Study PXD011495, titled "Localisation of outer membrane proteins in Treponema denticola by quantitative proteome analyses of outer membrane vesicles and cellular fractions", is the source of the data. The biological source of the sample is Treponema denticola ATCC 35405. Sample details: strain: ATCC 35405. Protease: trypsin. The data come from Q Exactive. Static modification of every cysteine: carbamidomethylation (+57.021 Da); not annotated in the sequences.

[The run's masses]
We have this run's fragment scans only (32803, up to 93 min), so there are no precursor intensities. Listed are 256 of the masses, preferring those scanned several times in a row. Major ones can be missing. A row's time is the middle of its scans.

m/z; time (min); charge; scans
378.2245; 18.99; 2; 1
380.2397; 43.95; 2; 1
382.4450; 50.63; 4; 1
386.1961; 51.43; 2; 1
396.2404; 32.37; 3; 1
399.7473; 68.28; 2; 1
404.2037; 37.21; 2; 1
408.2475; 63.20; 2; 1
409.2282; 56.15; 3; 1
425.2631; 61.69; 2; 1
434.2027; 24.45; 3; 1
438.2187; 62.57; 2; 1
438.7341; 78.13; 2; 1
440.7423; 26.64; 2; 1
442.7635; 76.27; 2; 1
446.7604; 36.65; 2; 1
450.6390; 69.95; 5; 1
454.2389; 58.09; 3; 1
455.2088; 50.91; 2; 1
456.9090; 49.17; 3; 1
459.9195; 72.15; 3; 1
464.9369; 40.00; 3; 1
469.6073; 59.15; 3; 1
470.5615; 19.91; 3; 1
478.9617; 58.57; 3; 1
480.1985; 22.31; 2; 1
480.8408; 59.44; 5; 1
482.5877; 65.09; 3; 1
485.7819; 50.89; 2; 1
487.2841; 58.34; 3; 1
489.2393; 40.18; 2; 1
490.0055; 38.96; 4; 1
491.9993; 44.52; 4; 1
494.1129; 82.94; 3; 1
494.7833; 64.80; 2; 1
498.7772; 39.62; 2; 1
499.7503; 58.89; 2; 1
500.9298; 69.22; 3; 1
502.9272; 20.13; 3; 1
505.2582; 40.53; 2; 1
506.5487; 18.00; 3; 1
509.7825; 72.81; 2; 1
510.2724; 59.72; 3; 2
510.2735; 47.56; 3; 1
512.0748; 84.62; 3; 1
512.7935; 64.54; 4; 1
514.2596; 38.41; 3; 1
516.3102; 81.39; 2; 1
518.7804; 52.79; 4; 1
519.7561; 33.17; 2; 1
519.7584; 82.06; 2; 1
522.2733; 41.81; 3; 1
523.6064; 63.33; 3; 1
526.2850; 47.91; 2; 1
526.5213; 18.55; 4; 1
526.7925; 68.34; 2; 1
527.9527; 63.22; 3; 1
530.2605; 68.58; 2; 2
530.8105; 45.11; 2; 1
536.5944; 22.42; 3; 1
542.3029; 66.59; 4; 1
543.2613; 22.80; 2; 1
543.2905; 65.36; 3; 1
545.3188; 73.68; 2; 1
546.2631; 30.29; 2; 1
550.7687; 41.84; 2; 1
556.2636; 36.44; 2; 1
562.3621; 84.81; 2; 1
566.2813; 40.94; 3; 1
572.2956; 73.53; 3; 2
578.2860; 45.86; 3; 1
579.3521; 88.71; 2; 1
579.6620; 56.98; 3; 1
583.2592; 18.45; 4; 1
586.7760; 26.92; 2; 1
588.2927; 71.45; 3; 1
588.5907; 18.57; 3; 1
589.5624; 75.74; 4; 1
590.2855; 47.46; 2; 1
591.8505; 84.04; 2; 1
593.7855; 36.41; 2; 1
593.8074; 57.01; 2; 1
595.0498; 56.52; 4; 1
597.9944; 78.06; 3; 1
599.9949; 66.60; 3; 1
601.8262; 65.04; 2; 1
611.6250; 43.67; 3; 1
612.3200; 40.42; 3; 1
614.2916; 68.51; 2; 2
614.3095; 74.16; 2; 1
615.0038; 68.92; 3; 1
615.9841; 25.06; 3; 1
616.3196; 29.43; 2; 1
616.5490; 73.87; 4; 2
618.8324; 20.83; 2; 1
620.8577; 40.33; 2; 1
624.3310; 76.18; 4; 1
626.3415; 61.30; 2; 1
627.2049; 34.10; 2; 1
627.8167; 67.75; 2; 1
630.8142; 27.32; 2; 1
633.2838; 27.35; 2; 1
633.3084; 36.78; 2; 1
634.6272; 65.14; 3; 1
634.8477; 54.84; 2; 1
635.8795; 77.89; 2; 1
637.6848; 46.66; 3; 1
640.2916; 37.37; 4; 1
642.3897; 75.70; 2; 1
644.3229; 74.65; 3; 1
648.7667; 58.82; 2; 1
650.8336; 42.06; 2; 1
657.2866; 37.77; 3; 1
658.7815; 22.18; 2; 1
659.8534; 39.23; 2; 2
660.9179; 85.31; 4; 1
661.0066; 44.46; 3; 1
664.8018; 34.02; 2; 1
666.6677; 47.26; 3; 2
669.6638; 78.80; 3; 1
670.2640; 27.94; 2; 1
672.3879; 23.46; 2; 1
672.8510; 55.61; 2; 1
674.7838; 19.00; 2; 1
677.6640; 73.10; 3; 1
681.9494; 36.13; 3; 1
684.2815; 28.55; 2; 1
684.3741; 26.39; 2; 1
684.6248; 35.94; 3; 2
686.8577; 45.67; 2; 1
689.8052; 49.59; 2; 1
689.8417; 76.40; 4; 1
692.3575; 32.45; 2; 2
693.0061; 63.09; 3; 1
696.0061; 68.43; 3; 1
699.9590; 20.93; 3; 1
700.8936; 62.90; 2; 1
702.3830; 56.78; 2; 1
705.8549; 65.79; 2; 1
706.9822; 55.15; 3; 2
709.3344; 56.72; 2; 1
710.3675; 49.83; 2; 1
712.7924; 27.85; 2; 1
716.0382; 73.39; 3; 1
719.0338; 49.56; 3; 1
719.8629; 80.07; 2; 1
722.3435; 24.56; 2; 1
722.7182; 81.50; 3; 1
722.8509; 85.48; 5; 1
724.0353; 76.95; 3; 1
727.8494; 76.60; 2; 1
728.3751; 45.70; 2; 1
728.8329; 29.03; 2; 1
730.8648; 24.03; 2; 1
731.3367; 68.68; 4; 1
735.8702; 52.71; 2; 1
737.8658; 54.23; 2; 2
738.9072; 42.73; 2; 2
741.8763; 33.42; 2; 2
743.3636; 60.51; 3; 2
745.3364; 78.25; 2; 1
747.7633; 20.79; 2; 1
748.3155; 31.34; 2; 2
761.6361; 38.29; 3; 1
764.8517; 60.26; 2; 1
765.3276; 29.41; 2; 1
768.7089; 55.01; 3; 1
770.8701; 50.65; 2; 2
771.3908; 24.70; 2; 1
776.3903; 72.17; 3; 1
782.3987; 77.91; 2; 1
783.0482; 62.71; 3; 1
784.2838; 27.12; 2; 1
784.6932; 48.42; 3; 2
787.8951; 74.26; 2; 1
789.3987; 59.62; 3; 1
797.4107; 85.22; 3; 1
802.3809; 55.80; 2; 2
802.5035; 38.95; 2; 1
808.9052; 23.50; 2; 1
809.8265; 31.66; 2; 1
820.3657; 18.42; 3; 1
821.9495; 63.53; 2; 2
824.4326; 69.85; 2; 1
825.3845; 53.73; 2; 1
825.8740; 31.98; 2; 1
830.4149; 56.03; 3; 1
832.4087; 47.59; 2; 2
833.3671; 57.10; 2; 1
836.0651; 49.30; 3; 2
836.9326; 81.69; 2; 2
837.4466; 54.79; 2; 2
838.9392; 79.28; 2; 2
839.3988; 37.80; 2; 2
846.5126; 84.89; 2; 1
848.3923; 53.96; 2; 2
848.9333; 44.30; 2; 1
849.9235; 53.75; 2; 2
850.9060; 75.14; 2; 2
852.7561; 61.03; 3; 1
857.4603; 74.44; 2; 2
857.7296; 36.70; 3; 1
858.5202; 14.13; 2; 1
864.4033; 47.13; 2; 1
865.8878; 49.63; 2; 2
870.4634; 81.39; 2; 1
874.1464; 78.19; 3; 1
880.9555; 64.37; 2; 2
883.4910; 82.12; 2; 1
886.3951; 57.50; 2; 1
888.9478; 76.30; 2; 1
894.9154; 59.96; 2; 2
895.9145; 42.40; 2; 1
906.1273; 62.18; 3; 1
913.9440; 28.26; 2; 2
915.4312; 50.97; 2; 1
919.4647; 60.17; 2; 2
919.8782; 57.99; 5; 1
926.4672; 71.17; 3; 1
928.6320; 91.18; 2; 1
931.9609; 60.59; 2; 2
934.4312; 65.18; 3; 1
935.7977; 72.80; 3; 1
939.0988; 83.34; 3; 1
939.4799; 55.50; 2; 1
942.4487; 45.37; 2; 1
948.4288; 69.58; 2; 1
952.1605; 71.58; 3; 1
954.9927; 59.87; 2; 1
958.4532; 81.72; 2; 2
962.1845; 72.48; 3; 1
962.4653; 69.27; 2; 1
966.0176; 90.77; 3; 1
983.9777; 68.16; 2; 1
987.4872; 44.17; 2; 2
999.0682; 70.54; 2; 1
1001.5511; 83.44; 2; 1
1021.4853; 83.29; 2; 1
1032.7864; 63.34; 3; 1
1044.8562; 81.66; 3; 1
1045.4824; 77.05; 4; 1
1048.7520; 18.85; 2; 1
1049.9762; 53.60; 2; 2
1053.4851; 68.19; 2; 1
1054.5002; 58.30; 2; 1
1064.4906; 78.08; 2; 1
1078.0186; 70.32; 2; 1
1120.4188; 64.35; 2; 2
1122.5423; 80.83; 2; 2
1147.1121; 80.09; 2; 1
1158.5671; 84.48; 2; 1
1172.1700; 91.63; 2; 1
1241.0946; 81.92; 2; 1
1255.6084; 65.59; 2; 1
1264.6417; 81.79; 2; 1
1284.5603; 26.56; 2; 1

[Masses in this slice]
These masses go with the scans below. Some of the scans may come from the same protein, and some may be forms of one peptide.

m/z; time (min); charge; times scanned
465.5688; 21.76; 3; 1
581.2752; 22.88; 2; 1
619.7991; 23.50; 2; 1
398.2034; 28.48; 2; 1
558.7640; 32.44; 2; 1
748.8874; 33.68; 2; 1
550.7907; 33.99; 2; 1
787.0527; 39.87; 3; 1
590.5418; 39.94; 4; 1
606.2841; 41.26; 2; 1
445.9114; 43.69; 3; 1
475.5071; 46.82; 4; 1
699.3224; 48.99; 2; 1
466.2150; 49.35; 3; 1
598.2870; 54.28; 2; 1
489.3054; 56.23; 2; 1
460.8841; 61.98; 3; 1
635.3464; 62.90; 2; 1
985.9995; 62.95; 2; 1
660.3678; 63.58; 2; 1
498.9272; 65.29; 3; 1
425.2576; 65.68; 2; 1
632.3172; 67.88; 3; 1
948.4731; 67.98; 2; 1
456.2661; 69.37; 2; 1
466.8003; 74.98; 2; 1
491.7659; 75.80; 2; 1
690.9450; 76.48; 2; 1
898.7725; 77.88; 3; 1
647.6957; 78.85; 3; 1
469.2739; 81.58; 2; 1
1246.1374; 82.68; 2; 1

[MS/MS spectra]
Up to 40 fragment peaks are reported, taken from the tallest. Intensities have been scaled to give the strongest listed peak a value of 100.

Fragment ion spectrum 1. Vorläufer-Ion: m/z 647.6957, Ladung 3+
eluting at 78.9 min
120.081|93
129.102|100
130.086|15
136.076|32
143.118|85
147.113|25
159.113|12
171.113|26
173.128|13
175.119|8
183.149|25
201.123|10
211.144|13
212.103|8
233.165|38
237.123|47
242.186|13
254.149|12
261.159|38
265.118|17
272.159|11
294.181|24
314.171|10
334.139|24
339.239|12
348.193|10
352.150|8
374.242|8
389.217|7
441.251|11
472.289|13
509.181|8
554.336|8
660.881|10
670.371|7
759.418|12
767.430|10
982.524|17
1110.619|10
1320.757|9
Peak labels:
  147.113 y1
  294.181 y2
  441.251 y3
  554.336 y4
  982.524 y8
  1110.619 y9
  1320.757 y11
  660.881 y11^2+
  171.113 b2
  272.159 b3
  129.102 y1-H2O
  130.086 y1-NH3
  254.149 b3-H2O
  143.118 a2
  183.149 int(PL-CO)
  211.144 int(PL)
  233.165 int(LF-CO)
  237.123 int(TY-CO)
  242.186 int(LK)
  261.159 int(LF)
  265.118 int(TY)
  314.171 int(AEI)
  334.139 int(TYS-H2O)
  339.239 int(PLK)
  352.150 int(TYS)
  120.081 imm. F
  136.076 imm. Y
Proposed sequence: GLTYSVPLKAEIDLFFK
Match probability: 99%
Other possibilities: -
Source protein: DNA-directed RNA polymerase subunit beta (rpoB, Q73JJ7)

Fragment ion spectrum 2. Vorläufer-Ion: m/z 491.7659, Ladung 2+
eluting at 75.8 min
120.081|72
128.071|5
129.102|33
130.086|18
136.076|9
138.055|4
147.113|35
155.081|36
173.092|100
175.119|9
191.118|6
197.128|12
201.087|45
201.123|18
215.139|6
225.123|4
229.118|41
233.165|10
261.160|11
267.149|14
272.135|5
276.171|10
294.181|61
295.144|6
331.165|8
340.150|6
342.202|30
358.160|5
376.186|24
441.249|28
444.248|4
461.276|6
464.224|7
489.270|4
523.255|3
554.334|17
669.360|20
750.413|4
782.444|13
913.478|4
Relative to scan 1, the neutral mass is about 958.55 Da lighter. Shared peaks include scan 1's y1, y2, y3 and y4.
Peak labels:
  147.113 y1
  294.181 y2
  441.249 y3
  554.334 y4
  669.360 y5
  782.444 y6
  201.087 b2
  129.102 y1-H2O
  130.086 y1-NH3
  276.171 y2-H2O
  173.092 a2
  201.123 int(ID-CO)
  229.118 int(ID)
  233.165 int(LF-CO)
  261.160 int(LF)
  267.149 int(FF-CO)
  295.144 int(FF)
  340.150 int(EID-H2O)
  342.202 int(IDL)
  358.160 int(EID)
  376.186 int(DLF)
  489.270 int(IDLF)
  523.255 int(DLFF)
  120.081 imm. F
Proposed sequence: AEIDLFFK
Match probability: 99%
Other possibilities: -
Source protein: DNA-directed RNA polymerase subunit beta (rpoB, Q73JJ7)

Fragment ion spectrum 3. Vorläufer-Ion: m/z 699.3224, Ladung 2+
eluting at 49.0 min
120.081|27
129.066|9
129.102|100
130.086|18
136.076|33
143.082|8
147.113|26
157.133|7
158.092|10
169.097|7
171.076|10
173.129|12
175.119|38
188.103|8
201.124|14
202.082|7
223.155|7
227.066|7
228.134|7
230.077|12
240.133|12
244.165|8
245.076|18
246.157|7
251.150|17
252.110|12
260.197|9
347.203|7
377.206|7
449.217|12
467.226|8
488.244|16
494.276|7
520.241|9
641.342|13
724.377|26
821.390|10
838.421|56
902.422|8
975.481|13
Peak labels:
  175.119 y1
  246.157 y2
  347.203 y3
  494.276 y4
  641.342 y5
  902.422 y7
  520.241 y8^2+
  245.076 b2
  158.092 y1-NH3
  724.377 y6-CH4SO
  838.421 y7-CH4SO
  975.481 y8-CH4SO
  488.244 y8-CH4SO^2+
  227.066 b2-H2O
  467.226 int(FFTA)
  120.081 imm. F
Proposed sequence: EDLHNM(+15.99)FFTAR isolated at M+1
Match probability: 99%
Other possibilities: -
Source protein: DNA-directed RNA polymerase subunit beta (rpoB, Q73JJ7)

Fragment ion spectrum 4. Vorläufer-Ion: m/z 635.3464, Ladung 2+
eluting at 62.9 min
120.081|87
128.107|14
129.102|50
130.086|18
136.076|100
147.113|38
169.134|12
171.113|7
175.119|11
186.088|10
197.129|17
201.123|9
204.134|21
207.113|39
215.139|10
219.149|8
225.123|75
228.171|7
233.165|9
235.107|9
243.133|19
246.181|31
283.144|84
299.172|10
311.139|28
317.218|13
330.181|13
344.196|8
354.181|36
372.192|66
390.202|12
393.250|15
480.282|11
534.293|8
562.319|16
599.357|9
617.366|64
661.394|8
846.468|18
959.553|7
Peak labels:
  147.113 y1
  204.134 y2
  317.218 y3
  562.319 y6
  661.394 y7
  846.468 y9
  959.553 y10
  480.282 y10^2+
  311.139 b2
  129.102 y1-H2O
  130.086 y1-NH3
  283.144 a2
  171.113 int(IG)
  186.088 int(GQ)
  299.172 int(IGQ)
  120.081 imm. F
  136.076 imm. Y
Proposed sequence: YFIGQVSSAIGK
Match probability: 99%
Other possibilities: -
Source protein: DNA-directed RNA polymerase subunit beta (rpoB, Q73JJ7)

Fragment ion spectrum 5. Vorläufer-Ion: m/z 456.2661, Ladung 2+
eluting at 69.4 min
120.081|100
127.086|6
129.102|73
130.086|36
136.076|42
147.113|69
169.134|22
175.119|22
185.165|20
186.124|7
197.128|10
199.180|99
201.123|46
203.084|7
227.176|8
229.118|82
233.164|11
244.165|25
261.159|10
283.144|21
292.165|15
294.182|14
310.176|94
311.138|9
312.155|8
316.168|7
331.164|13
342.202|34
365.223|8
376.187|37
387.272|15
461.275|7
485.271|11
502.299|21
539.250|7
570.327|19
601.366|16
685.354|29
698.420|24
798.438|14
Peak labels:
  147.113 y1
  310.176 y2
  570.327 y4
  685.354 y5
  798.438 y6
  227.176 b2
  342.202 b3
  129.102 y1-H2O
  130.086 y1-NH3
  292.165 y2-H2O
  199.180 a2
  201.123 int(ID-CO)
  229.118 int(ID)
  233.164 int(LF-CO)
  261.159 int(LF)
  283.144 int(FY-CO)
  311.138 int(FY)
  376.187 int(DLF)
  539.250 int(DLFY)
  120.081 imm. F
  136.076 imm. Y
Proposed sequence: IIDLFYK
Match probability: 99%
Other possibilities: -
Source protein: DNA-directed RNA polymerase subunit beta (rpoB, Q73JJ7)

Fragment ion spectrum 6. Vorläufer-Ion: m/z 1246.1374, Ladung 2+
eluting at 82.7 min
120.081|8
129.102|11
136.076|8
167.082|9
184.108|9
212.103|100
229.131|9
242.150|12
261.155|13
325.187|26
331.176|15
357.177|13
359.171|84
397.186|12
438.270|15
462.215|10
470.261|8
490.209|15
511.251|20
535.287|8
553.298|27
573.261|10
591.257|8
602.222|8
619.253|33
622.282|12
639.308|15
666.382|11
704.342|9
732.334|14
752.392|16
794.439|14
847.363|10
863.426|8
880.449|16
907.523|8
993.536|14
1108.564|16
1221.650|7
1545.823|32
Peak labels:
  261.155 y2
  511.251 y4
  639.308 y5
  752.392 y6
  880.449 y7
  993.536 y8
  1108.564 y9
  1221.650 y10
  1545.823 y13
  573.261 b5
  129.102 y1-H2O
  622.282 y5-NH3
  863.426 y7-NH3
  325.187 int(LPN)
  357.177 int(DIQ)
  359.171 int(PNF)
  438.270 int(LPNL)
  470.261 int(IDIQ)
  490.209 int(PNFM)
  553.298 int(PNLID)
  619.253 int(PNFME)
  666.382 int(PNLIDI)
  732.334 int(PNFMEL)
  120.081 imm. F
  136.076 imm. Y
Proposed sequence: DVPNFMELPNLIDIQIQSYNK
Match probability: 90%
Other possibilities: -
Source protein: DNA-directed RNA polymerase subunit beta (rpoB, Q73JJ7)

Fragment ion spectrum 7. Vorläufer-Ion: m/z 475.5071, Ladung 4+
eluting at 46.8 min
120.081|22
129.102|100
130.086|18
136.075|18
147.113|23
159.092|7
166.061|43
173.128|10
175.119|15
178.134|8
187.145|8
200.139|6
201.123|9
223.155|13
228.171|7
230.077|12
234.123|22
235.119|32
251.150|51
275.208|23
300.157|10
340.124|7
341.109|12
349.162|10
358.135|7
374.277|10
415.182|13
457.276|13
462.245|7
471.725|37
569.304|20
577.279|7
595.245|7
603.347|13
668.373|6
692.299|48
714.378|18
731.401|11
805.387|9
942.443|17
Peak labels:
  147.113 y1
  275.208 y2
  374.277 y3
  603.347 y5
  731.401 y6
  251.150 b2
  300.157 b5^2+
  942.443 b8
  471.725 b8^2+
  129.102 y1-H2O
  130.086 y1-NH3
  714.378 y6-NH3
  223.155 a2
  349.162 int(PHN)
  358.135 int(QND)
  462.245 int(PHNI)
  692.299 int(PHNIDD)
Proposed sequence: IHPHNIDDLIQNDVKK
Match probability: 99%
Other possibilities: -
Source protein: DNA-directed RNA polymerase subunit beta (rpoB, Q73JJ7)

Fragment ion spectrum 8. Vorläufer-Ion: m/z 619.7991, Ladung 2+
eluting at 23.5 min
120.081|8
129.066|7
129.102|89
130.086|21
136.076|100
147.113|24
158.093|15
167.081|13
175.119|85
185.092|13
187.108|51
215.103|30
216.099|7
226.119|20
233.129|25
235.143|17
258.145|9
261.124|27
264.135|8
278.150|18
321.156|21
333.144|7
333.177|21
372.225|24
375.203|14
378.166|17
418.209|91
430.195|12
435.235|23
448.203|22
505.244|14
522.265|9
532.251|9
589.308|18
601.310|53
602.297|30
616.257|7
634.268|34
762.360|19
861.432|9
Peak labels:
  147.113 y1
  333.177 y3
  448.203 y4
  634.268 y6
  762.360 y7
  861.432 y8
  215.103 b2
  378.166 b3
  129.102 y1-H2O
  130.086 y1-NH3
  258.145 y2-H2O
  430.195 y4-H2O
  616.257 y6-H2O
  187.108 a2
  136.076 imm. Y
Proposed sequence: DVYVKGEDGEK
Match probability: 99%
Other possibilities: -
Source protein: DNA-directed RNA polymerase subunit beta (rpoB, Q73JJ7)

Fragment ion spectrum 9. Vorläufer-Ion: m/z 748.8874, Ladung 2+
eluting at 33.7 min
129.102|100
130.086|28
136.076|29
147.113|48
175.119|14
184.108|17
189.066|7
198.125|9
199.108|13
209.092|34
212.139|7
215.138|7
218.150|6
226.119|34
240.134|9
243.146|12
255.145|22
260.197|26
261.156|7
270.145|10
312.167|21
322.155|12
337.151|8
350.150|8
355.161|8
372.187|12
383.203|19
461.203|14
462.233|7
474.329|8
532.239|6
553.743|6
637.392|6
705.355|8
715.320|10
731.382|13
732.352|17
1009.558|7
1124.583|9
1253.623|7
Peak labels:
  147.113 y1
  260.197 y2
  474.329 y4
  637.392 y5
  1009.558 y8
  1124.583 y9
  1253.623 y10
  243.146 b2
  372.187 b3
  129.102 y1-H2O
  130.086 y1-NH3
  226.119 b2-NH3
  355.161 b3-NH3
  136.076 imm. Y
Proposed sequence: NKEDKDEYTLLK isolated at M+1
Match probability: 99%
Other possibilities: -
Source protein: DNA-directed RNA polymerase subunit beta (rpoB, Q73JJ7)

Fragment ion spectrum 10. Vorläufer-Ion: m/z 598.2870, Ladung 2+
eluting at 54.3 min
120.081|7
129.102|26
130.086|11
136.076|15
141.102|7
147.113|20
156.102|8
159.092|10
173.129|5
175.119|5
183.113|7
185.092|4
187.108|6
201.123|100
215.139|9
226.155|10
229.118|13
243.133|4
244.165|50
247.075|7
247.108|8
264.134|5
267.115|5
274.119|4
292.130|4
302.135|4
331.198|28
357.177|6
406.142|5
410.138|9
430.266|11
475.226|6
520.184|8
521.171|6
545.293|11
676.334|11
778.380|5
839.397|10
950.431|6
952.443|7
Peak labels:
  147.113 y1
  244.165 y2
  331.198 y3
  430.266 y4
  545.293 y5
  676.334 y6
  839.397 y7
  229.118 b2
  357.177 b3
  129.102 y1-H2O
  130.086 y1-NH3
  226.155 y2-H2O
  950.431 y8-NH3
  475.226 y8-H2O^2+
  201.123 a2
  185.092 int(SP)
  187.108 int(VS)
  247.075 int(MD)
  264.134 int(QY-CO)
  292.130 int(QY)
  302.135 int(DVS)
  410.138 int(YMD)
  136.076 imm. Y
Proposed sequence: DIQYMDVSPK
Match probability: 99%
Other possibilities: -
Source protein: DNA-directed RNA polymerase subunit beta (rpoB, Q73JJ7)

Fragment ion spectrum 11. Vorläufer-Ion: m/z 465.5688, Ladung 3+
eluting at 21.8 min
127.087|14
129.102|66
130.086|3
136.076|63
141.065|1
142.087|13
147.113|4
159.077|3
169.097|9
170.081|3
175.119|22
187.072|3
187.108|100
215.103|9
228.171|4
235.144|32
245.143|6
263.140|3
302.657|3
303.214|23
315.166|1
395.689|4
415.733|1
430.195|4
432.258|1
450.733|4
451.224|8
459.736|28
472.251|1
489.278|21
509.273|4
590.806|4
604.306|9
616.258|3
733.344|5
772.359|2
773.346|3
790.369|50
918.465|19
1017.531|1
Relative to scan 8, this peptide measures about 156.10 Da heavier. Shared peaks include that scan's b2. Shifted by that mass: that scan's y1 to 303.214 (y2 here), y3 to 489.278 (y4 here), y4 to 604.306 (y5 here), y6 to 790.369 (y7 here), y7 to 918.465 (y8 here).
Peak labels:
  175.119 y1
  303.214 y2
  432.258 y3
  489.278 y4
  245.143 y4^2+
  604.306 y5
  302.657 y5^2+
  733.344 y6
  790.369 y7
  395.689 y7^2+
  918.465 y8
  459.736 y8^2+
  1017.531 y9
  509.273 y9^2+
  590.806 y10^2+
  215.103 b2
  472.251 y4-NH3
  772.359 y7-H2O
  773.346 y7-NH3
  450.733 y8-H2O^2+
  451.224 y8-NH3^2+
  187.108 a2
  159.077 int(GE-CO)
  187.072 int(GE)
  228.171 int(VK)
  235.144 int(VY-CO)
  263.140 int(VY)
  315.166 int(KGE)
  430.195 int(KGED)
  136.076 imm. Y
Proposed sequence: DVYVKGEDGEKR
Match probability: 99%
Other possibilities: -
Source protein: DNA-directed RNA polymerase subunit beta (rpoB, Q73JJ7)

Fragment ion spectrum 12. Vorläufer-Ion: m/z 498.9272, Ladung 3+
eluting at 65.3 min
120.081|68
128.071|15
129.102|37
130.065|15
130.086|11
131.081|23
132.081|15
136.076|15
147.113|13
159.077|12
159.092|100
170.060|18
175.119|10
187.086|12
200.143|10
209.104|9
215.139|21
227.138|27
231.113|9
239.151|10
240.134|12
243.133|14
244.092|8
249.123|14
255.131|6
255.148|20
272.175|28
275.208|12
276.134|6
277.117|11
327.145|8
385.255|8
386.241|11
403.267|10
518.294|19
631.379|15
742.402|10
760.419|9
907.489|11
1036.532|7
Peak labels:
  147.113 y1
  275.208 y2
  403.267 y3
  518.294 y4
  631.379 y5
  760.419 y6
  907.489 y7
  1036.532 y8
  159.077 b2
  129.102 y1-H2O
  130.086 y1-NH3
  385.255 y3-H2O
  386.241 y3-NH3
  327.145 b3-H2O
  131.081 a2
  215.139 int(LE-CO)
  243.133 int(LE)
  244.092 int(DQ)
  249.123 int(EF-CO)
  277.117 int(EF)
  120.081 imm. F
  159.092 imm. W
Proposed sequence: GTWLEFEIDQKK isolated at M+1
Match probability: 99%
Other possibilities: -
Source protein: DNA-directed RNA polymerase subunit beta (rpoB, Q73JJ7)

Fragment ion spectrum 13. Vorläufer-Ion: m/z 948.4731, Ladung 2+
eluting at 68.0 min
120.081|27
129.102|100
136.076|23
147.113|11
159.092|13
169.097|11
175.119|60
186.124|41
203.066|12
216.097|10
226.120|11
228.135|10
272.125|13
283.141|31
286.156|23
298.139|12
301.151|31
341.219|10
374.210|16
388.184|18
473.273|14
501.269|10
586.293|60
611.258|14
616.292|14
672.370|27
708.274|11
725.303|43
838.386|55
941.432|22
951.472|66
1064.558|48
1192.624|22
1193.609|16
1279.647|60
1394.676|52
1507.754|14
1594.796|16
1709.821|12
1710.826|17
Peak labels:
  175.119 y1
  611.258 y4
  725.303 y5
  838.386 y6
  951.472 y7
  1064.558 y8
  1192.624 y9
  1279.647 y10
  1394.676 y11
  1507.754 y12
  1594.796 y13
  1709.821 y14
  186.124 b2
  301.151 b3
  388.184 b4
  501.269 b5
  616.292 b6
  708.274 y5-NH3
  169.097 b2-NH3
  283.141 b3-H2O
  473.273 a5
  203.066 int(DS)
  216.097 int(SQ)
  228.135 int(IN)
  341.219 int(IIN)
  120.081 imm. F
  1710.826 y14 13C
Proposed sequence: GKDSLDSQIIINCFER isolated at M+1
Match probability: 99%
Other possibilities: -
Source protein: DNA-directed RNA polymerase subunit beta (rpoB, Q73JJ7)

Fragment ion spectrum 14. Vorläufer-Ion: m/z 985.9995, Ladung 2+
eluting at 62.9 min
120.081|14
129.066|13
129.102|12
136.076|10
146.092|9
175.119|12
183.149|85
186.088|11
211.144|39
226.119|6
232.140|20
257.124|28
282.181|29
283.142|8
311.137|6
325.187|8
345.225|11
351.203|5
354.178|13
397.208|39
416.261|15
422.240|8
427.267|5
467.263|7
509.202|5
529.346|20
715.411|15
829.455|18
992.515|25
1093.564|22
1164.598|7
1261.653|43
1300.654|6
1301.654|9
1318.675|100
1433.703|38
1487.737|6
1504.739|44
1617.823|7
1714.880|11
Peak labels:
  175.119 y1
  232.140 y2
  345.225 y3
  416.261 y4
  529.346 y5
  715.411 y7
  829.455 y8
  992.515 y9
  1093.564 y10
  1164.598 y11
  1261.653 y12
  1318.675 y13
  1433.703 y14
  1504.739 y15
  1617.823 y16
  1714.880 y17
  129.066 b2
  257.124 b3
  354.178 b4
  467.263 b5
  1300.654 y13-H2O
  1301.654 y13-NH3
  183.149 int(PI-CO)
  186.088 int(GQ)
  211.144 int(PI)
  226.119 int(QP)
  282.181 int(PIA)
  283.142 int(GQP)
  397.208 int(PIAD)
  136.076 imm. Y
Proposed sequence: AGQPIADGPATYNGELALGR
Match probability: 99%
Other possibilities: -
Source protein: DNA-directed RNA polymerase subunit beta (rpoB, Q73JJ7)

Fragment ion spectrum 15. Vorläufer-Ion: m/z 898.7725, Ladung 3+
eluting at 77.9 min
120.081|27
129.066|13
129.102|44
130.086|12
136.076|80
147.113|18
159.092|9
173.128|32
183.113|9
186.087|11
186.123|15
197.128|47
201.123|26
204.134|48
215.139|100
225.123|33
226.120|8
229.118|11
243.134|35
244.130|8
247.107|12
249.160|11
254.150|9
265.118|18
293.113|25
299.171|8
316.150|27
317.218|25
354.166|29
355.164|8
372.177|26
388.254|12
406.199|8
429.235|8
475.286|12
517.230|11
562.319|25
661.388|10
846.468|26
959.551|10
Peak labels:
  147.113 y1
  204.134 y2
  317.218 y3
  388.254 y4
  475.286 y5
  562.319 y6
  661.388 y7
  846.468 y9
  959.551 y10
  243.134 b2
  372.177 b3
  129.102 y1-H2O
  130.086 y1-NH3
  186.123 y2-H2O
  225.123 b2-H2O
  354.166 b3-H2O
  517.230 b4-H2O
  215.139 a2
  173.128 int(LS-CO)
  183.113 int(LS-H2O)
  186.087 int(GQ)
  201.123 int(LS)
  244.130 int(DK)
  265.118 int(EY-CO)
  293.113 int(EY)
  299.171 int(IGQ)
  406.199 int(IEY)
  120.081 imm. F
  136.076 imm. Y
Proposed sequence: EIEYLSAMDEDKYFIGQVSSAIGK isolated at M+1
Match probability: 90%
Other possibilities: -
Source protein: DNA-directed RNA polymerase subunit beta (rpoB, Q73JJ7)

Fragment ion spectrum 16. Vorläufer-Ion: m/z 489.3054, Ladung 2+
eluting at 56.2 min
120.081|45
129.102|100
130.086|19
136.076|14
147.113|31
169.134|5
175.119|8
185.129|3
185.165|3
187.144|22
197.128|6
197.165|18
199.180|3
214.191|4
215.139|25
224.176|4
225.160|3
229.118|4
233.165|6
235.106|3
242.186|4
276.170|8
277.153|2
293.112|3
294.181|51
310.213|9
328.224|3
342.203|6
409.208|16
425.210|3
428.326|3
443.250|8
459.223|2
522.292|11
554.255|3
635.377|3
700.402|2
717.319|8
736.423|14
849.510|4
Peak labels:
  147.113 y1
  294.181 y2
  409.208 y3
  522.292 y4
  635.377 y5
  736.423 y6
  849.510 y7
  242.186 b2
  129.102 y1-H2O
  130.086 y1-NH3
  276.170 y2-H2O
  277.153 y2-NH3
  224.176 b2-H2O
  225.160 b2-NH3
  214.191 a2
  187.144 int(IT-CO)
  197.128 int(IT-H2O)
  215.139 int(IT)
  229.118 int(ID)
  310.213 int(ITI-H2O)
  328.224 int(ITI)
  342.203 int(IID)
  443.250 int(TIID)
  120.081 imm. F
Proposed sequence: KITIIDFK
Match probability: 99%
Other possibilities: -
Source protein: DNA-directed RNA polymerase subunit beta (rpoB, Q73JJ7)

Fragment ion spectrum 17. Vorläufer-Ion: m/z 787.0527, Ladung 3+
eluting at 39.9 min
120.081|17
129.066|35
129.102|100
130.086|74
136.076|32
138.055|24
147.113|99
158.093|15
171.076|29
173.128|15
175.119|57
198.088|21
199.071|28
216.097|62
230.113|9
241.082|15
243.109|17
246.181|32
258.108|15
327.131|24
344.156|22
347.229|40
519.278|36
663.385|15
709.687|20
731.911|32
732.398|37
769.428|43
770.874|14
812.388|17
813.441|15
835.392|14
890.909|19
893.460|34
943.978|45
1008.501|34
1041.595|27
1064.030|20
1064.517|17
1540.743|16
Peak labels:
  147.113 y1
  246.181 y2
  347.229 y3
  519.278 y5
  1041.595 y10
  663.385 y12^2+
  731.911 y13^2+
  813.441 y14^2+
  893.460 y15^2+
  943.978 y16^2+
  1008.501 y17^2+
  216.097 b2
  344.156 b3
  129.102 y1-H2O
  130.086 y1-NH3
  198.088 b2-H2O
  199.071 b2-NH3
  327.131 b3-NH3
  230.113 int(QE-CO)
  243.109 int(NQ)
  258.108 int(QE)
  136.076 imm. Y
Proposed sequence: TNQETCYHQRPIVNVGDTVK
Match probability: 99%
Other possibilities: -
Source protein: DNA-directed RNA polymerase subunit beta (rpoB, Q73JJ7)

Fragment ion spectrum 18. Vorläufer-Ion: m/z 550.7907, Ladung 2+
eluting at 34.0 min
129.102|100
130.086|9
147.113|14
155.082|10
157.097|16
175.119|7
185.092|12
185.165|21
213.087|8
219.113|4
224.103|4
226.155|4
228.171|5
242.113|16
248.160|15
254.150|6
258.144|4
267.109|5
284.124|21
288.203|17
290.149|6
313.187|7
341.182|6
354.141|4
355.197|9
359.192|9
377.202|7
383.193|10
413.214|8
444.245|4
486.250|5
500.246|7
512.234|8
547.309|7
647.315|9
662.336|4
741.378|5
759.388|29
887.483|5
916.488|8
Peak labels:
  147.113 y1
  413.214 y3
  500.246 y4
  647.315 y5
  916.488 y8
  185.092 b2
  242.113 b3
  341.182 b4
  129.102 y1-H2O
  130.086 y1-NH3
  258.144 y2-H2O
  224.103 b3-H2O
  157.097 a2
  313.187 a4
  254.150 int(PGV)
  354.141 int(SHE)
Proposed sequence: SPGVIFSHEK
Match probability: 99%
Other possibilities: -
Source protein: DNA-directed RNA polymerase subunit beta (rpoB, Q73JJ7)

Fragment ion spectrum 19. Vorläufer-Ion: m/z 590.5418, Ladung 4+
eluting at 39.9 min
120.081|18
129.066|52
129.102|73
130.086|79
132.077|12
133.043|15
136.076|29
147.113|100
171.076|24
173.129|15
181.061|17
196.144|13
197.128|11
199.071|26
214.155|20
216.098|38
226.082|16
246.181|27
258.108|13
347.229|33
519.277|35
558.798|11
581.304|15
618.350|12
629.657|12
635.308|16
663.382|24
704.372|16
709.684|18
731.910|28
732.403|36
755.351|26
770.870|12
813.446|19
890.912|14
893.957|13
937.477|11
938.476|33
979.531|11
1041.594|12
The same neutral mass as scan 17, at another charge and at about the same time. The peaks in common include that scan's y1, y2, y3, y5, y10, y12^2+, y13^2+ and y14^2+.
Peak labels:
  147.113 y1
  246.181 y2
  347.229 y3
  519.277 y5
  618.350 y6
  1041.594 y10
  663.382 y12^2+
  731.910 y13^2+
  813.446 y14^2+
  629.657 y16^3+
  216.098 b2
  129.102 y1-H2O
  130.086 y1-NH3
  199.071 b2-NH3
  258.108 int(QE)
  133.043 imm. C(cam)
  136.076 imm. Y
Proposed sequence: TNQETCYHQRPIVNVGDTVK
Match probability: 99%
Other possibilities: -
Source protein: DNA-directed RNA polymerase subunit beta (rpoB, Q73JJ7)

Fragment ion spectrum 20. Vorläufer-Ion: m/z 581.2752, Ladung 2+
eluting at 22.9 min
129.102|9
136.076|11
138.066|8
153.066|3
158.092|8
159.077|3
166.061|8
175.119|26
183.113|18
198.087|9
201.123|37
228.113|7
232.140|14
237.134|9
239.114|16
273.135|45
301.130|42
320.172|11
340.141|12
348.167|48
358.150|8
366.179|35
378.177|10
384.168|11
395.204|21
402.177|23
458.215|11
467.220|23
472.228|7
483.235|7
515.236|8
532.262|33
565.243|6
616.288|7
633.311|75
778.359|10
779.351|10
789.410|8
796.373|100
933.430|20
Peak labels:
  175.119 y1
  232.140 y2
  395.204 y3
  532.262 y4
  633.311 y5
  796.373 y6
  933.430 y7
  467.220 y7^2+
  366.179 b3
  158.092 y1-NH3
  378.177 y3-NH3
  515.236 y4-NH3
  616.288 y5-NH3
  778.359 y6-H2O
  779.351 y6-NH3
  458.215 y7-H2O^2+
  348.167 b3-H2O
  201.123 a2
  237.134 int(VH)
  239.114 int(TH)
  273.135 int(HY-CO)
  301.130 int(HY)
  358.150 int(HYG)
  384.168 int(HYT-H2O)
  402.177 int(HYT)
  565.243 int(YTHY)
  136.076 imm. Y
Proposed sequence: EVHYTHYGR
Match probability: 99%
Other possibilities: -
Source protein: DNA-directed RNA polymerase subunit beta (rpoB, Q73JJ7)

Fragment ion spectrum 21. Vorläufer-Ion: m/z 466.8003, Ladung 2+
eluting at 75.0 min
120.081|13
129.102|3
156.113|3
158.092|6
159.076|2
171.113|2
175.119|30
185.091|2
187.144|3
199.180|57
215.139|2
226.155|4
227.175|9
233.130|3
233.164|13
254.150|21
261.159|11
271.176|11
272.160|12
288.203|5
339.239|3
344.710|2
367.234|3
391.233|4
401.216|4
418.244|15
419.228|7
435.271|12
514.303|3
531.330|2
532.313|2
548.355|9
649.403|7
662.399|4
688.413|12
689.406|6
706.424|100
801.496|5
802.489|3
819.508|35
Peak labels:
  175.119 y1
  288.203 y2
  435.271 y3
  548.355 y4
  649.403 y5
  706.424 y6
  819.508 y7
  227.175 b2
  158.092 y1-NH3
  271.176 y2-NH3
  418.244 y3-NH3
  531.330 y4-NH3
  688.413 y6-H2O
  344.710 y6-H2O^2+
  801.496 y7-H2O
  802.489 y7-NH3
  367.234 b4-H2O
  199.180 a2
  159.076 int(GT)
  171.113 int(LG)
  187.144 int(TI-CO)
  215.139 int(TI)
  233.164 int(IF-CO)
  254.150 int(LGT-H2O)
  261.159 int(IF)
  272.160 int(LGT)
  419.228 int(GTIF)
  120.081 imm. F
Proposed sequence: ILGTIFLR
Match probability: 99%
Other possibilities: -
Source protein: DNA-directed RNA polymerase subunit beta (rpoB, Q73JJ7)

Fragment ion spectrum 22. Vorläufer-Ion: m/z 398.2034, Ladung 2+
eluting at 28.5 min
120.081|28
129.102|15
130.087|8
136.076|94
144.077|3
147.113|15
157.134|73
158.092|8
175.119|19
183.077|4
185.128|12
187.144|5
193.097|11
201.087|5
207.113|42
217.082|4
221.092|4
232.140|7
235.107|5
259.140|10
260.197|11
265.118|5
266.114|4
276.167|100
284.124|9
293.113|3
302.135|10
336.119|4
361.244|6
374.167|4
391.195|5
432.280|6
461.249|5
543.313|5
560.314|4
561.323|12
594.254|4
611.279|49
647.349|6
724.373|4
Peak labels:
  175.119 y1
  276.167 y2
  391.195 y3
  611.279 y5
  185.128 b2
  158.092 y1-NH3
  259.140 y2-NH3
  374.167 y3-NH3
  594.254 y5-NH3
  157.134 a2
  193.097 int(GY-CO)
  217.082 int(DT)
  221.092 int(GY)
  336.119 int(GYD)
  136.076 imm. Y
Proposed sequence: ALGYDTR
Match probability: 99%
Other possibilities: -
Source protein: DNA-directed RNA polymerase subunit beta (rpoB, Q73JJ7)

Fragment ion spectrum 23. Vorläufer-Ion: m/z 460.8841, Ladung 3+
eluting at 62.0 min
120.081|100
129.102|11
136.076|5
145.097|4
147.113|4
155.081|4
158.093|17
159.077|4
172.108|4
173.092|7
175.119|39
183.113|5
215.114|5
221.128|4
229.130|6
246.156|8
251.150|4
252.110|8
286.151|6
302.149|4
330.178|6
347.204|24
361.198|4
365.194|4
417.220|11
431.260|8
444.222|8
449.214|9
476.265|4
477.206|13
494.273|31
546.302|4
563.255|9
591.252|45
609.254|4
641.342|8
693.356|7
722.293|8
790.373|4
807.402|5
Peak labels:
  175.119 y1
  246.156 y2
  347.204 y3
  494.273 y4
  641.342 y5
  158.093 y1-NH3
  229.130 y2-NH3
  330.178 y3-NH3
  476.265 y4-H2O
  477.206 b4-H2O
  591.252 b5-H2O
  722.293 b6-H2O
  145.097 int(TA-CO)
  155.081 int(TA-H2O)
  173.092 int(TA)
  251.150 int(LH)
  252.110 int(HN)
  365.194 int(LHN)
  120.081 imm. F
Proposed sequence: EDLHNMFFTAR
Match probability: 99%
Other possibilities: -
Source protein: DNA-directed RNA polymerase subunit beta (rpoB, Q73JJ7)

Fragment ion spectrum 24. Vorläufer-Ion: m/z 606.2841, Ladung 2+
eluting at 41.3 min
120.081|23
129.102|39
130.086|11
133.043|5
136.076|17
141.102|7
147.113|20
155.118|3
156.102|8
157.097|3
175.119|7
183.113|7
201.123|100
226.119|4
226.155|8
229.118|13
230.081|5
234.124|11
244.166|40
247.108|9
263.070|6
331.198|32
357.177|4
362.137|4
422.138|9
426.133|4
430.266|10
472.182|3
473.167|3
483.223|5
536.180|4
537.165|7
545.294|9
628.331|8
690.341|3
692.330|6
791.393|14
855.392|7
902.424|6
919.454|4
Compared with scan 10, the neutral mass is about 15.99 Da heavier. Shared peaks include scan 10's b2, b3, y1, y2, y3, y4 and y5. Moved by the same mass: that scan's y6 to 692.330, y7 to 855.392.
Peak labels:
  147.113 y1
  244.166 y2
  331.198 y3
  430.266 y4
  545.294 y5
  692.330 y6
  855.392 y7
  229.118 b2
  357.177 b3
  129.102 y1-H2O
  130.086 y1-NH3
  226.155 y2-H2O
  628.331 y6-CH4SO
  791.393 y7-CH4SO
  919.454 y8-CH4SO
  483.223 y8-H2O^2+
  201.123 a2
  263.070 int(M(+15.99)D)
  362.137 int(M(+15.99)DV)
  426.133 int(YM(+15.99)D)
  136.076 imm. Y
Proposed sequence: DIQYM(+15.99)DVSPK
Match probability: 99%
Other possibilities: -
Source protein: DNA-directed RNA polymerase subunit beta (rpoB, Q73JJ7)

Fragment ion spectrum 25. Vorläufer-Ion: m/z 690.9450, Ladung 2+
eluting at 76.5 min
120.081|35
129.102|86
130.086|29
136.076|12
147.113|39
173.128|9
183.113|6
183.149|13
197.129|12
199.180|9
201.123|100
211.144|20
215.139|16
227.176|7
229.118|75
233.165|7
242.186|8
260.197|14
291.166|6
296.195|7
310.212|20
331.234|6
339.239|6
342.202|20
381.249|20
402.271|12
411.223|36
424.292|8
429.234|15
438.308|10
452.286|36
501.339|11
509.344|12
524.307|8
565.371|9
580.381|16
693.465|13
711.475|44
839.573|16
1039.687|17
Peak labels:
  147.113 y1
  260.197 y2
  331.234 y3
  402.271 y4
  501.339 y5
  711.475 y7
  839.573 y8
  1039.687 y10
  229.118 b2
  342.202 b3
  429.234 b4
  129.102 y1-H2O
  130.086 y1-NH3
  242.186 y2-H2O
  411.223 b4-H2O
  524.307 b5-H2O
  201.123 a2
  183.149 int(PI-CO)
  199.180 int(LI-CO)
  211.144 int(PI)
  227.176 int(LI)
  310.212 int(PIV)
  339.239 int(IKP)
  381.249 int(PIVA)
  438.308 int(KPIV)
  452.286 int(PIVAA)
  565.371 int(PIVAAI)
Proposed sequence: DLISIKPIVAAIK
Match probability: 99%
Other possibilities: -
Source protein: DNA-directed RNA polymerase subunit beta (rpoB, Q73JJ7)

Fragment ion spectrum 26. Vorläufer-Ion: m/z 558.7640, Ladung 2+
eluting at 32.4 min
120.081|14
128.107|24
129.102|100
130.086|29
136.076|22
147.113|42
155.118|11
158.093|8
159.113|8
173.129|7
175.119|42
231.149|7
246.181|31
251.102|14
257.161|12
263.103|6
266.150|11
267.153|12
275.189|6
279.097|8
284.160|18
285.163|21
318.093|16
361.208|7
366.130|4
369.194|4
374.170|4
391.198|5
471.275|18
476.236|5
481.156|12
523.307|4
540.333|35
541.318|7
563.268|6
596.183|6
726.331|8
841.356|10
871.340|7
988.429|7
Peak labels:
  147.113 y1
  246.181 y2
  361.208 y3
  476.236 y4
  563.268 y5
  726.331 y6
  841.356 y7
  988.429 y8
  391.198 b3
  871.340 b7
  129.102 y1-H2O
  130.086 y1-NH3
  374.170 b3-NH3
  318.093 int(SDD)
  366.130 int(DYS)
  481.156 int(DYSD)
  120.081 imm. F
  136.076 imm. Y
Proposed sequence: KFDYSDDVK
Match probability: 99%
Other possibilities: -
Source protein: DNA-directed RNA polymerase subunit beta (rpoB, Q73JJ7)

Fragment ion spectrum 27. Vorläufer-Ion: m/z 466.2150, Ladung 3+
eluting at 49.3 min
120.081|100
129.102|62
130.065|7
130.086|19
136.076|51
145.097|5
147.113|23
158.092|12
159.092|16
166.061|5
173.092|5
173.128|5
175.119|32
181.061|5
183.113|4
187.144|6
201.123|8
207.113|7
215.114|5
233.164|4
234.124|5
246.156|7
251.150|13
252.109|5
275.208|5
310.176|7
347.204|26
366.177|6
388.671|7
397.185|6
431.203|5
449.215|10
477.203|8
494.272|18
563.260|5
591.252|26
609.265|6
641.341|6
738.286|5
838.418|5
Compared with scan 23, this peptide measures about 15.99 Da heavier. Recurring here: that scan's y1, y2, y3, y4 and y5.
Peak labels:
  175.119 y1
  246.156 y2
  347.204 y3
  494.272 y4
  641.341 y5
  609.265 b5
  158.092 y1-NH3
  838.418 y7-CH4SO
  591.252 b5-H2O
  738.286 b6-H2O
  145.097 int(TA-CO)
  173.092 int(TA)
  251.150 int(LH)
  252.109 int(HN)
  366.177 int(DLH)
  120.081 imm. F
Proposed sequence: EDLHNM(+15.99)FFTAR
Match probability: 99%
Other possibilities: -
Source protein: DNA-directed RNA polymerase subunit beta (rpoB, Q73JJ7)

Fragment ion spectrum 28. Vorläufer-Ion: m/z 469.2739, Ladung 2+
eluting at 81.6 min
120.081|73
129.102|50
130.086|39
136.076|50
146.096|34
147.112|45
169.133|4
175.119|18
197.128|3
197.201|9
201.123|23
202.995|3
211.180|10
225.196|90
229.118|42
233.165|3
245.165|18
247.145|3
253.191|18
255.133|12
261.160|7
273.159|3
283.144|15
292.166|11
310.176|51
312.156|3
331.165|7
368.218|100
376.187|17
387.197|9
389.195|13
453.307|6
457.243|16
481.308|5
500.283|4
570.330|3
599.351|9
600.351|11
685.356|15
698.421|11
Compared with scan 5, the neutral mass is about 26.02 Da heavier. The peaks in common include scan 5's y1, y2, y4 and y5. Moved by the same mass: that scan's b2 to 253.191, b3 to 368.218.
Peak labels:
  147.112 y1
  310.176 y2
  457.243 y3
  570.330 y4
  685.356 y5
  253.191 b2
  368.218 b3
  481.308 b4
  129.102 y1-H2O
  130.086 y1-NH3
  292.166 y2-H2O
  225.196 a2
  453.307 a4
  201.123 int(ID-CO)
  229.118 int(ID)
  233.165 int(LF-CO)
  261.160 int(LF)
  376.187 int(DLF)
  120.081 imm. F
  136.076 imm. Y
Proposed sequence: (+26.02)-IIDLFYK
Match probability: 90%
Other possibilities: -
Source protein: DNA-directed RNA polymerase subunit beta (rpoB, Q73JJ7)

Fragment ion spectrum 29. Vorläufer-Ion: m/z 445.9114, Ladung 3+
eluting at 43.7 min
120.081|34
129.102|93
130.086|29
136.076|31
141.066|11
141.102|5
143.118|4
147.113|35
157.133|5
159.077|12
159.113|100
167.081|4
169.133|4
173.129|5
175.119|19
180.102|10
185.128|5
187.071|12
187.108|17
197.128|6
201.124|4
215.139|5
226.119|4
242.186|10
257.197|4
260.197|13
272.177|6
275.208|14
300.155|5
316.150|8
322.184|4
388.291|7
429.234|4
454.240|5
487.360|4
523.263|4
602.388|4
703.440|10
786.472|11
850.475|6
Peak labels:
  147.113 y1
  275.208 y2
  388.291 y3
  487.360 y4
  602.388 y5
  703.440 y6
  850.475 y7
  187.108 b2
  129.102 y1-H2O
  130.086 y1-NH3
  257.197 y2-H2O
  786.472 y7-CH4SO
  226.119 b3-H2O
  159.113 a2
  300.155 int(GEI)
  316.150 int(TDV)
  429.234 int(TDVL)
Proposed sequence: SVGEIM(+15.99)TDVLKK
Match probability: 99%
Other possibilities: -
Source protein: DNA-directed RNA polymerase subunit beta (rpoB, Q73JJ7)

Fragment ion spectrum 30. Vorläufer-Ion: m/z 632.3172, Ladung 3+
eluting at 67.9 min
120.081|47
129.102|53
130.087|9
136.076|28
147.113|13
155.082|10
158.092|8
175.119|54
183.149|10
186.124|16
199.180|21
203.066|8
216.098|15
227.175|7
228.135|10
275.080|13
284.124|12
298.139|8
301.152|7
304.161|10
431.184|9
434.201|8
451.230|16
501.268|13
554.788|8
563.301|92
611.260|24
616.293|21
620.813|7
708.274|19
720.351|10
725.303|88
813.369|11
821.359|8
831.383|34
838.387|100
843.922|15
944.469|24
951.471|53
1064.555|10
Peak labels:
  175.119 y1
  304.161 y2
  451.230 y3
  611.260 y4
  725.303 y5
  838.387 y6
  951.471 y7
  1064.555 y8
  186.124 b2
  301.152 b3
  501.268 b5
  616.293 b6
  831.383 b8
  944.469 b9
  158.092 y1-NH3
  434.201 y3-NH3
  708.274 y5-NH3
  821.359 y6-NH3
  284.124 b3-NH3
  813.369 b8-H2O
  199.180 int(II-CO)
  203.066 int(DS)
  216.098 int(SQ)
  227.175 int(II)
  228.135 int(IN)
  275.080 int(NC)
  120.081 imm. F
Proposed sequence: GKDSLDSQIIINCFER
Match probability: 99%
Other possibilities: -
Source protein: DNA-directed RNA polymerase subunit beta (rpoB, Q73JJ7)

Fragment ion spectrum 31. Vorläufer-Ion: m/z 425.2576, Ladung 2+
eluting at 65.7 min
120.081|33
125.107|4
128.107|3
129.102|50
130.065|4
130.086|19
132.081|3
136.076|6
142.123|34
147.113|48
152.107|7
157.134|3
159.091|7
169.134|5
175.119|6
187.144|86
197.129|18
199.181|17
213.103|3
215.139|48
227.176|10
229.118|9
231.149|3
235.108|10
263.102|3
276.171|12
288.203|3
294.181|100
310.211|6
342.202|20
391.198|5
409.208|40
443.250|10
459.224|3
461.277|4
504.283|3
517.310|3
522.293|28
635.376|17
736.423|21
Against scan 16, the neutral mass is about 128.10 Da lighter. Shared peaks include that scan's y1, y2, y3, y4, y5 and y6.
Peak labels:
  147.113 y1
  294.181 y2
  409.208 y3
  522.293 y4
  635.376 y5
  736.423 y6
  215.139 b2
  129.102 y1-H2O
  130.086 y1-NH3
  276.171 y2-H2O
  391.198 y3-H2O
  504.283 y4-H2O
  197.129 b2-H2O
  310.211 b3-H2O
  187.144 a2
  199.181 int(II-CO)
  227.176 int(II)
  229.118 int(ID)
  235.108 int(DF-CO)
  263.102 int(DF)
  342.202 int(IID)
  443.250 int(TIID)
  120.081 imm. F
Proposed sequence: ITIIDFK
Match probability: 99%
Other possibilities: -
Source protein: DNA-directed RNA polymerase subunit beta (rpoB, Q73JJ7)

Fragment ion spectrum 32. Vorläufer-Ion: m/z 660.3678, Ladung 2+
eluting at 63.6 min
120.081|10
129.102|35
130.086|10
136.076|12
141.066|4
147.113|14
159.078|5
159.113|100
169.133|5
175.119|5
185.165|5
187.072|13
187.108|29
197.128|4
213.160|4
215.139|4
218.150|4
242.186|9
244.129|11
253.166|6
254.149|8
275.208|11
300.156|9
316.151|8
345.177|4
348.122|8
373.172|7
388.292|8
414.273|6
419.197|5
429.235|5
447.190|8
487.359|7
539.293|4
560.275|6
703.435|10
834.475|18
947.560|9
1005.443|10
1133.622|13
Against scan 29, the neutral mass is about 15.99 Da lighter. Recurring here: scan 29's b2, y1, y2, y3, y4 and y6. Shifted by that mass: that scan's y7 to 834.475.
Peak labels:
  147.113 y1
  275.208 y2
  388.292 y3
  487.359 y4
  703.435 y6
  834.475 y7
  947.560 y8
  1133.622 y10
  187.108 b2
  244.129 b3
  373.172 b4
  129.102 y1-H2O
  130.086 y1-NH3
  159.113 a2
  345.177 a4
  185.165 int(VL-CO)
  187.072 int(GE)
  213.160 int(VL)
  242.186 int(LK)
  300.156 int(GEI)
  316.151 int(TDV)
  348.122 int(MTD)
  429.235 int(TDVL)
  447.190 int(MTDV)
Proposed sequence: SVGEIMTDVLKK
Match probability: 99%
Other possibilities: -
Source protein: DNA-directed RNA polymerase subunit beta (rpoB, Q73JJ7)

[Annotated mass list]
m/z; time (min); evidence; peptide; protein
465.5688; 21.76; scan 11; DVYVKGEDGEKR; rpoB
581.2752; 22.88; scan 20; EVHYTHYGR; rpoB
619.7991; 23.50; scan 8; DVYVKGEDGEK; rpoB
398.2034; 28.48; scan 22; ALGYDTR; rpoB
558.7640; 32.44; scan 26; KFDYSDDVK; rpoB
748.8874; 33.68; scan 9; NKEDKDEYTLLK isolated at M+1; rpoB
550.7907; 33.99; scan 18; SPGVIFSHEK; rpoB
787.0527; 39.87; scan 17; TNQETCYHQRPIVNVGDTVK; rpoB
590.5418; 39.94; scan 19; TNQETCYHQRPIVNVGDTVK; rpoB
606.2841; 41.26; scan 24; DIQYM(+15.99)DVSPK; rpoB
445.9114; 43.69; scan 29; SVGEIM(+15.99)TDVLKK; rpoB
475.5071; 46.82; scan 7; IHPHNIDDLIQNDVKK; rpoB
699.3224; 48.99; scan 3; EDLHNM(+15.99)FFTAR isolated at M+1; rpoB
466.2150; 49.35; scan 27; EDLHNM(+15.99)FFTAR; rpoB
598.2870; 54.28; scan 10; DIQYMDVSPK; rpoB
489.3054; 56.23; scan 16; KITIIDFK; rpoB
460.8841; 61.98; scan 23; EDLHNMFFTAR; rpoB
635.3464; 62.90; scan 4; YFIGQVSSAIGK; rpoB
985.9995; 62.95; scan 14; AGQPIADGPATYNGELALGR; rpoB
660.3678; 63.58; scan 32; SVGEIMTDVLKK; rpoB
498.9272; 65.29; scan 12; GTWLEFEIDQKK isolated at M+1; rpoB
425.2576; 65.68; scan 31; ITIIDFK; rpoB
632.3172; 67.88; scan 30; GKDSLDSQIIINCFER; rpoB
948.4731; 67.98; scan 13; GKDSLDSQIIINCFER isolated at M+1; rpoB
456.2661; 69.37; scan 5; IIDLFYK; rpoB
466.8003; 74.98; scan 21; ILGTIFLR; rpoB
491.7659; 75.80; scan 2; AEIDLFFK; rpoB
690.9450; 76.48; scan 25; DLISIKPIVAAIK; rpoB
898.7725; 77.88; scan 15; EIEYLSAMDEDKYFIGQVSSAIGK isolated at M+1; rpoB
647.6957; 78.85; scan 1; GLTYSVPLKAEIDLFFK; rpoB
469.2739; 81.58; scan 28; (+26.02)-IIDLFYK; rpoB
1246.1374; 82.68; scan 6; DVPNFMELPNLIDIQIQSYNK; rpoB

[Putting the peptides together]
- Scans 1, 2, 3, 4, 5, 6, 7, 8, 9, 10, 11, 12, 13, 14, 15, 16, 17, 18, 19, 20, 21, 22, 23, 24, 25, 26, 27, 28, 29, 30, 31 and 32: 25 peptides of DNA-directed RNA polymerase subunit beta (rpoB, Q73JJ7). These scans cover residues 16-36, 94-110, 150-159, 171-182, 195-209, 212-218, 242-253, 262-300, 341-351, 366-374, 413-424, 449-461, 507-515, 560-583, 607-616, 699-710 and 714-753 of its 1167 residues.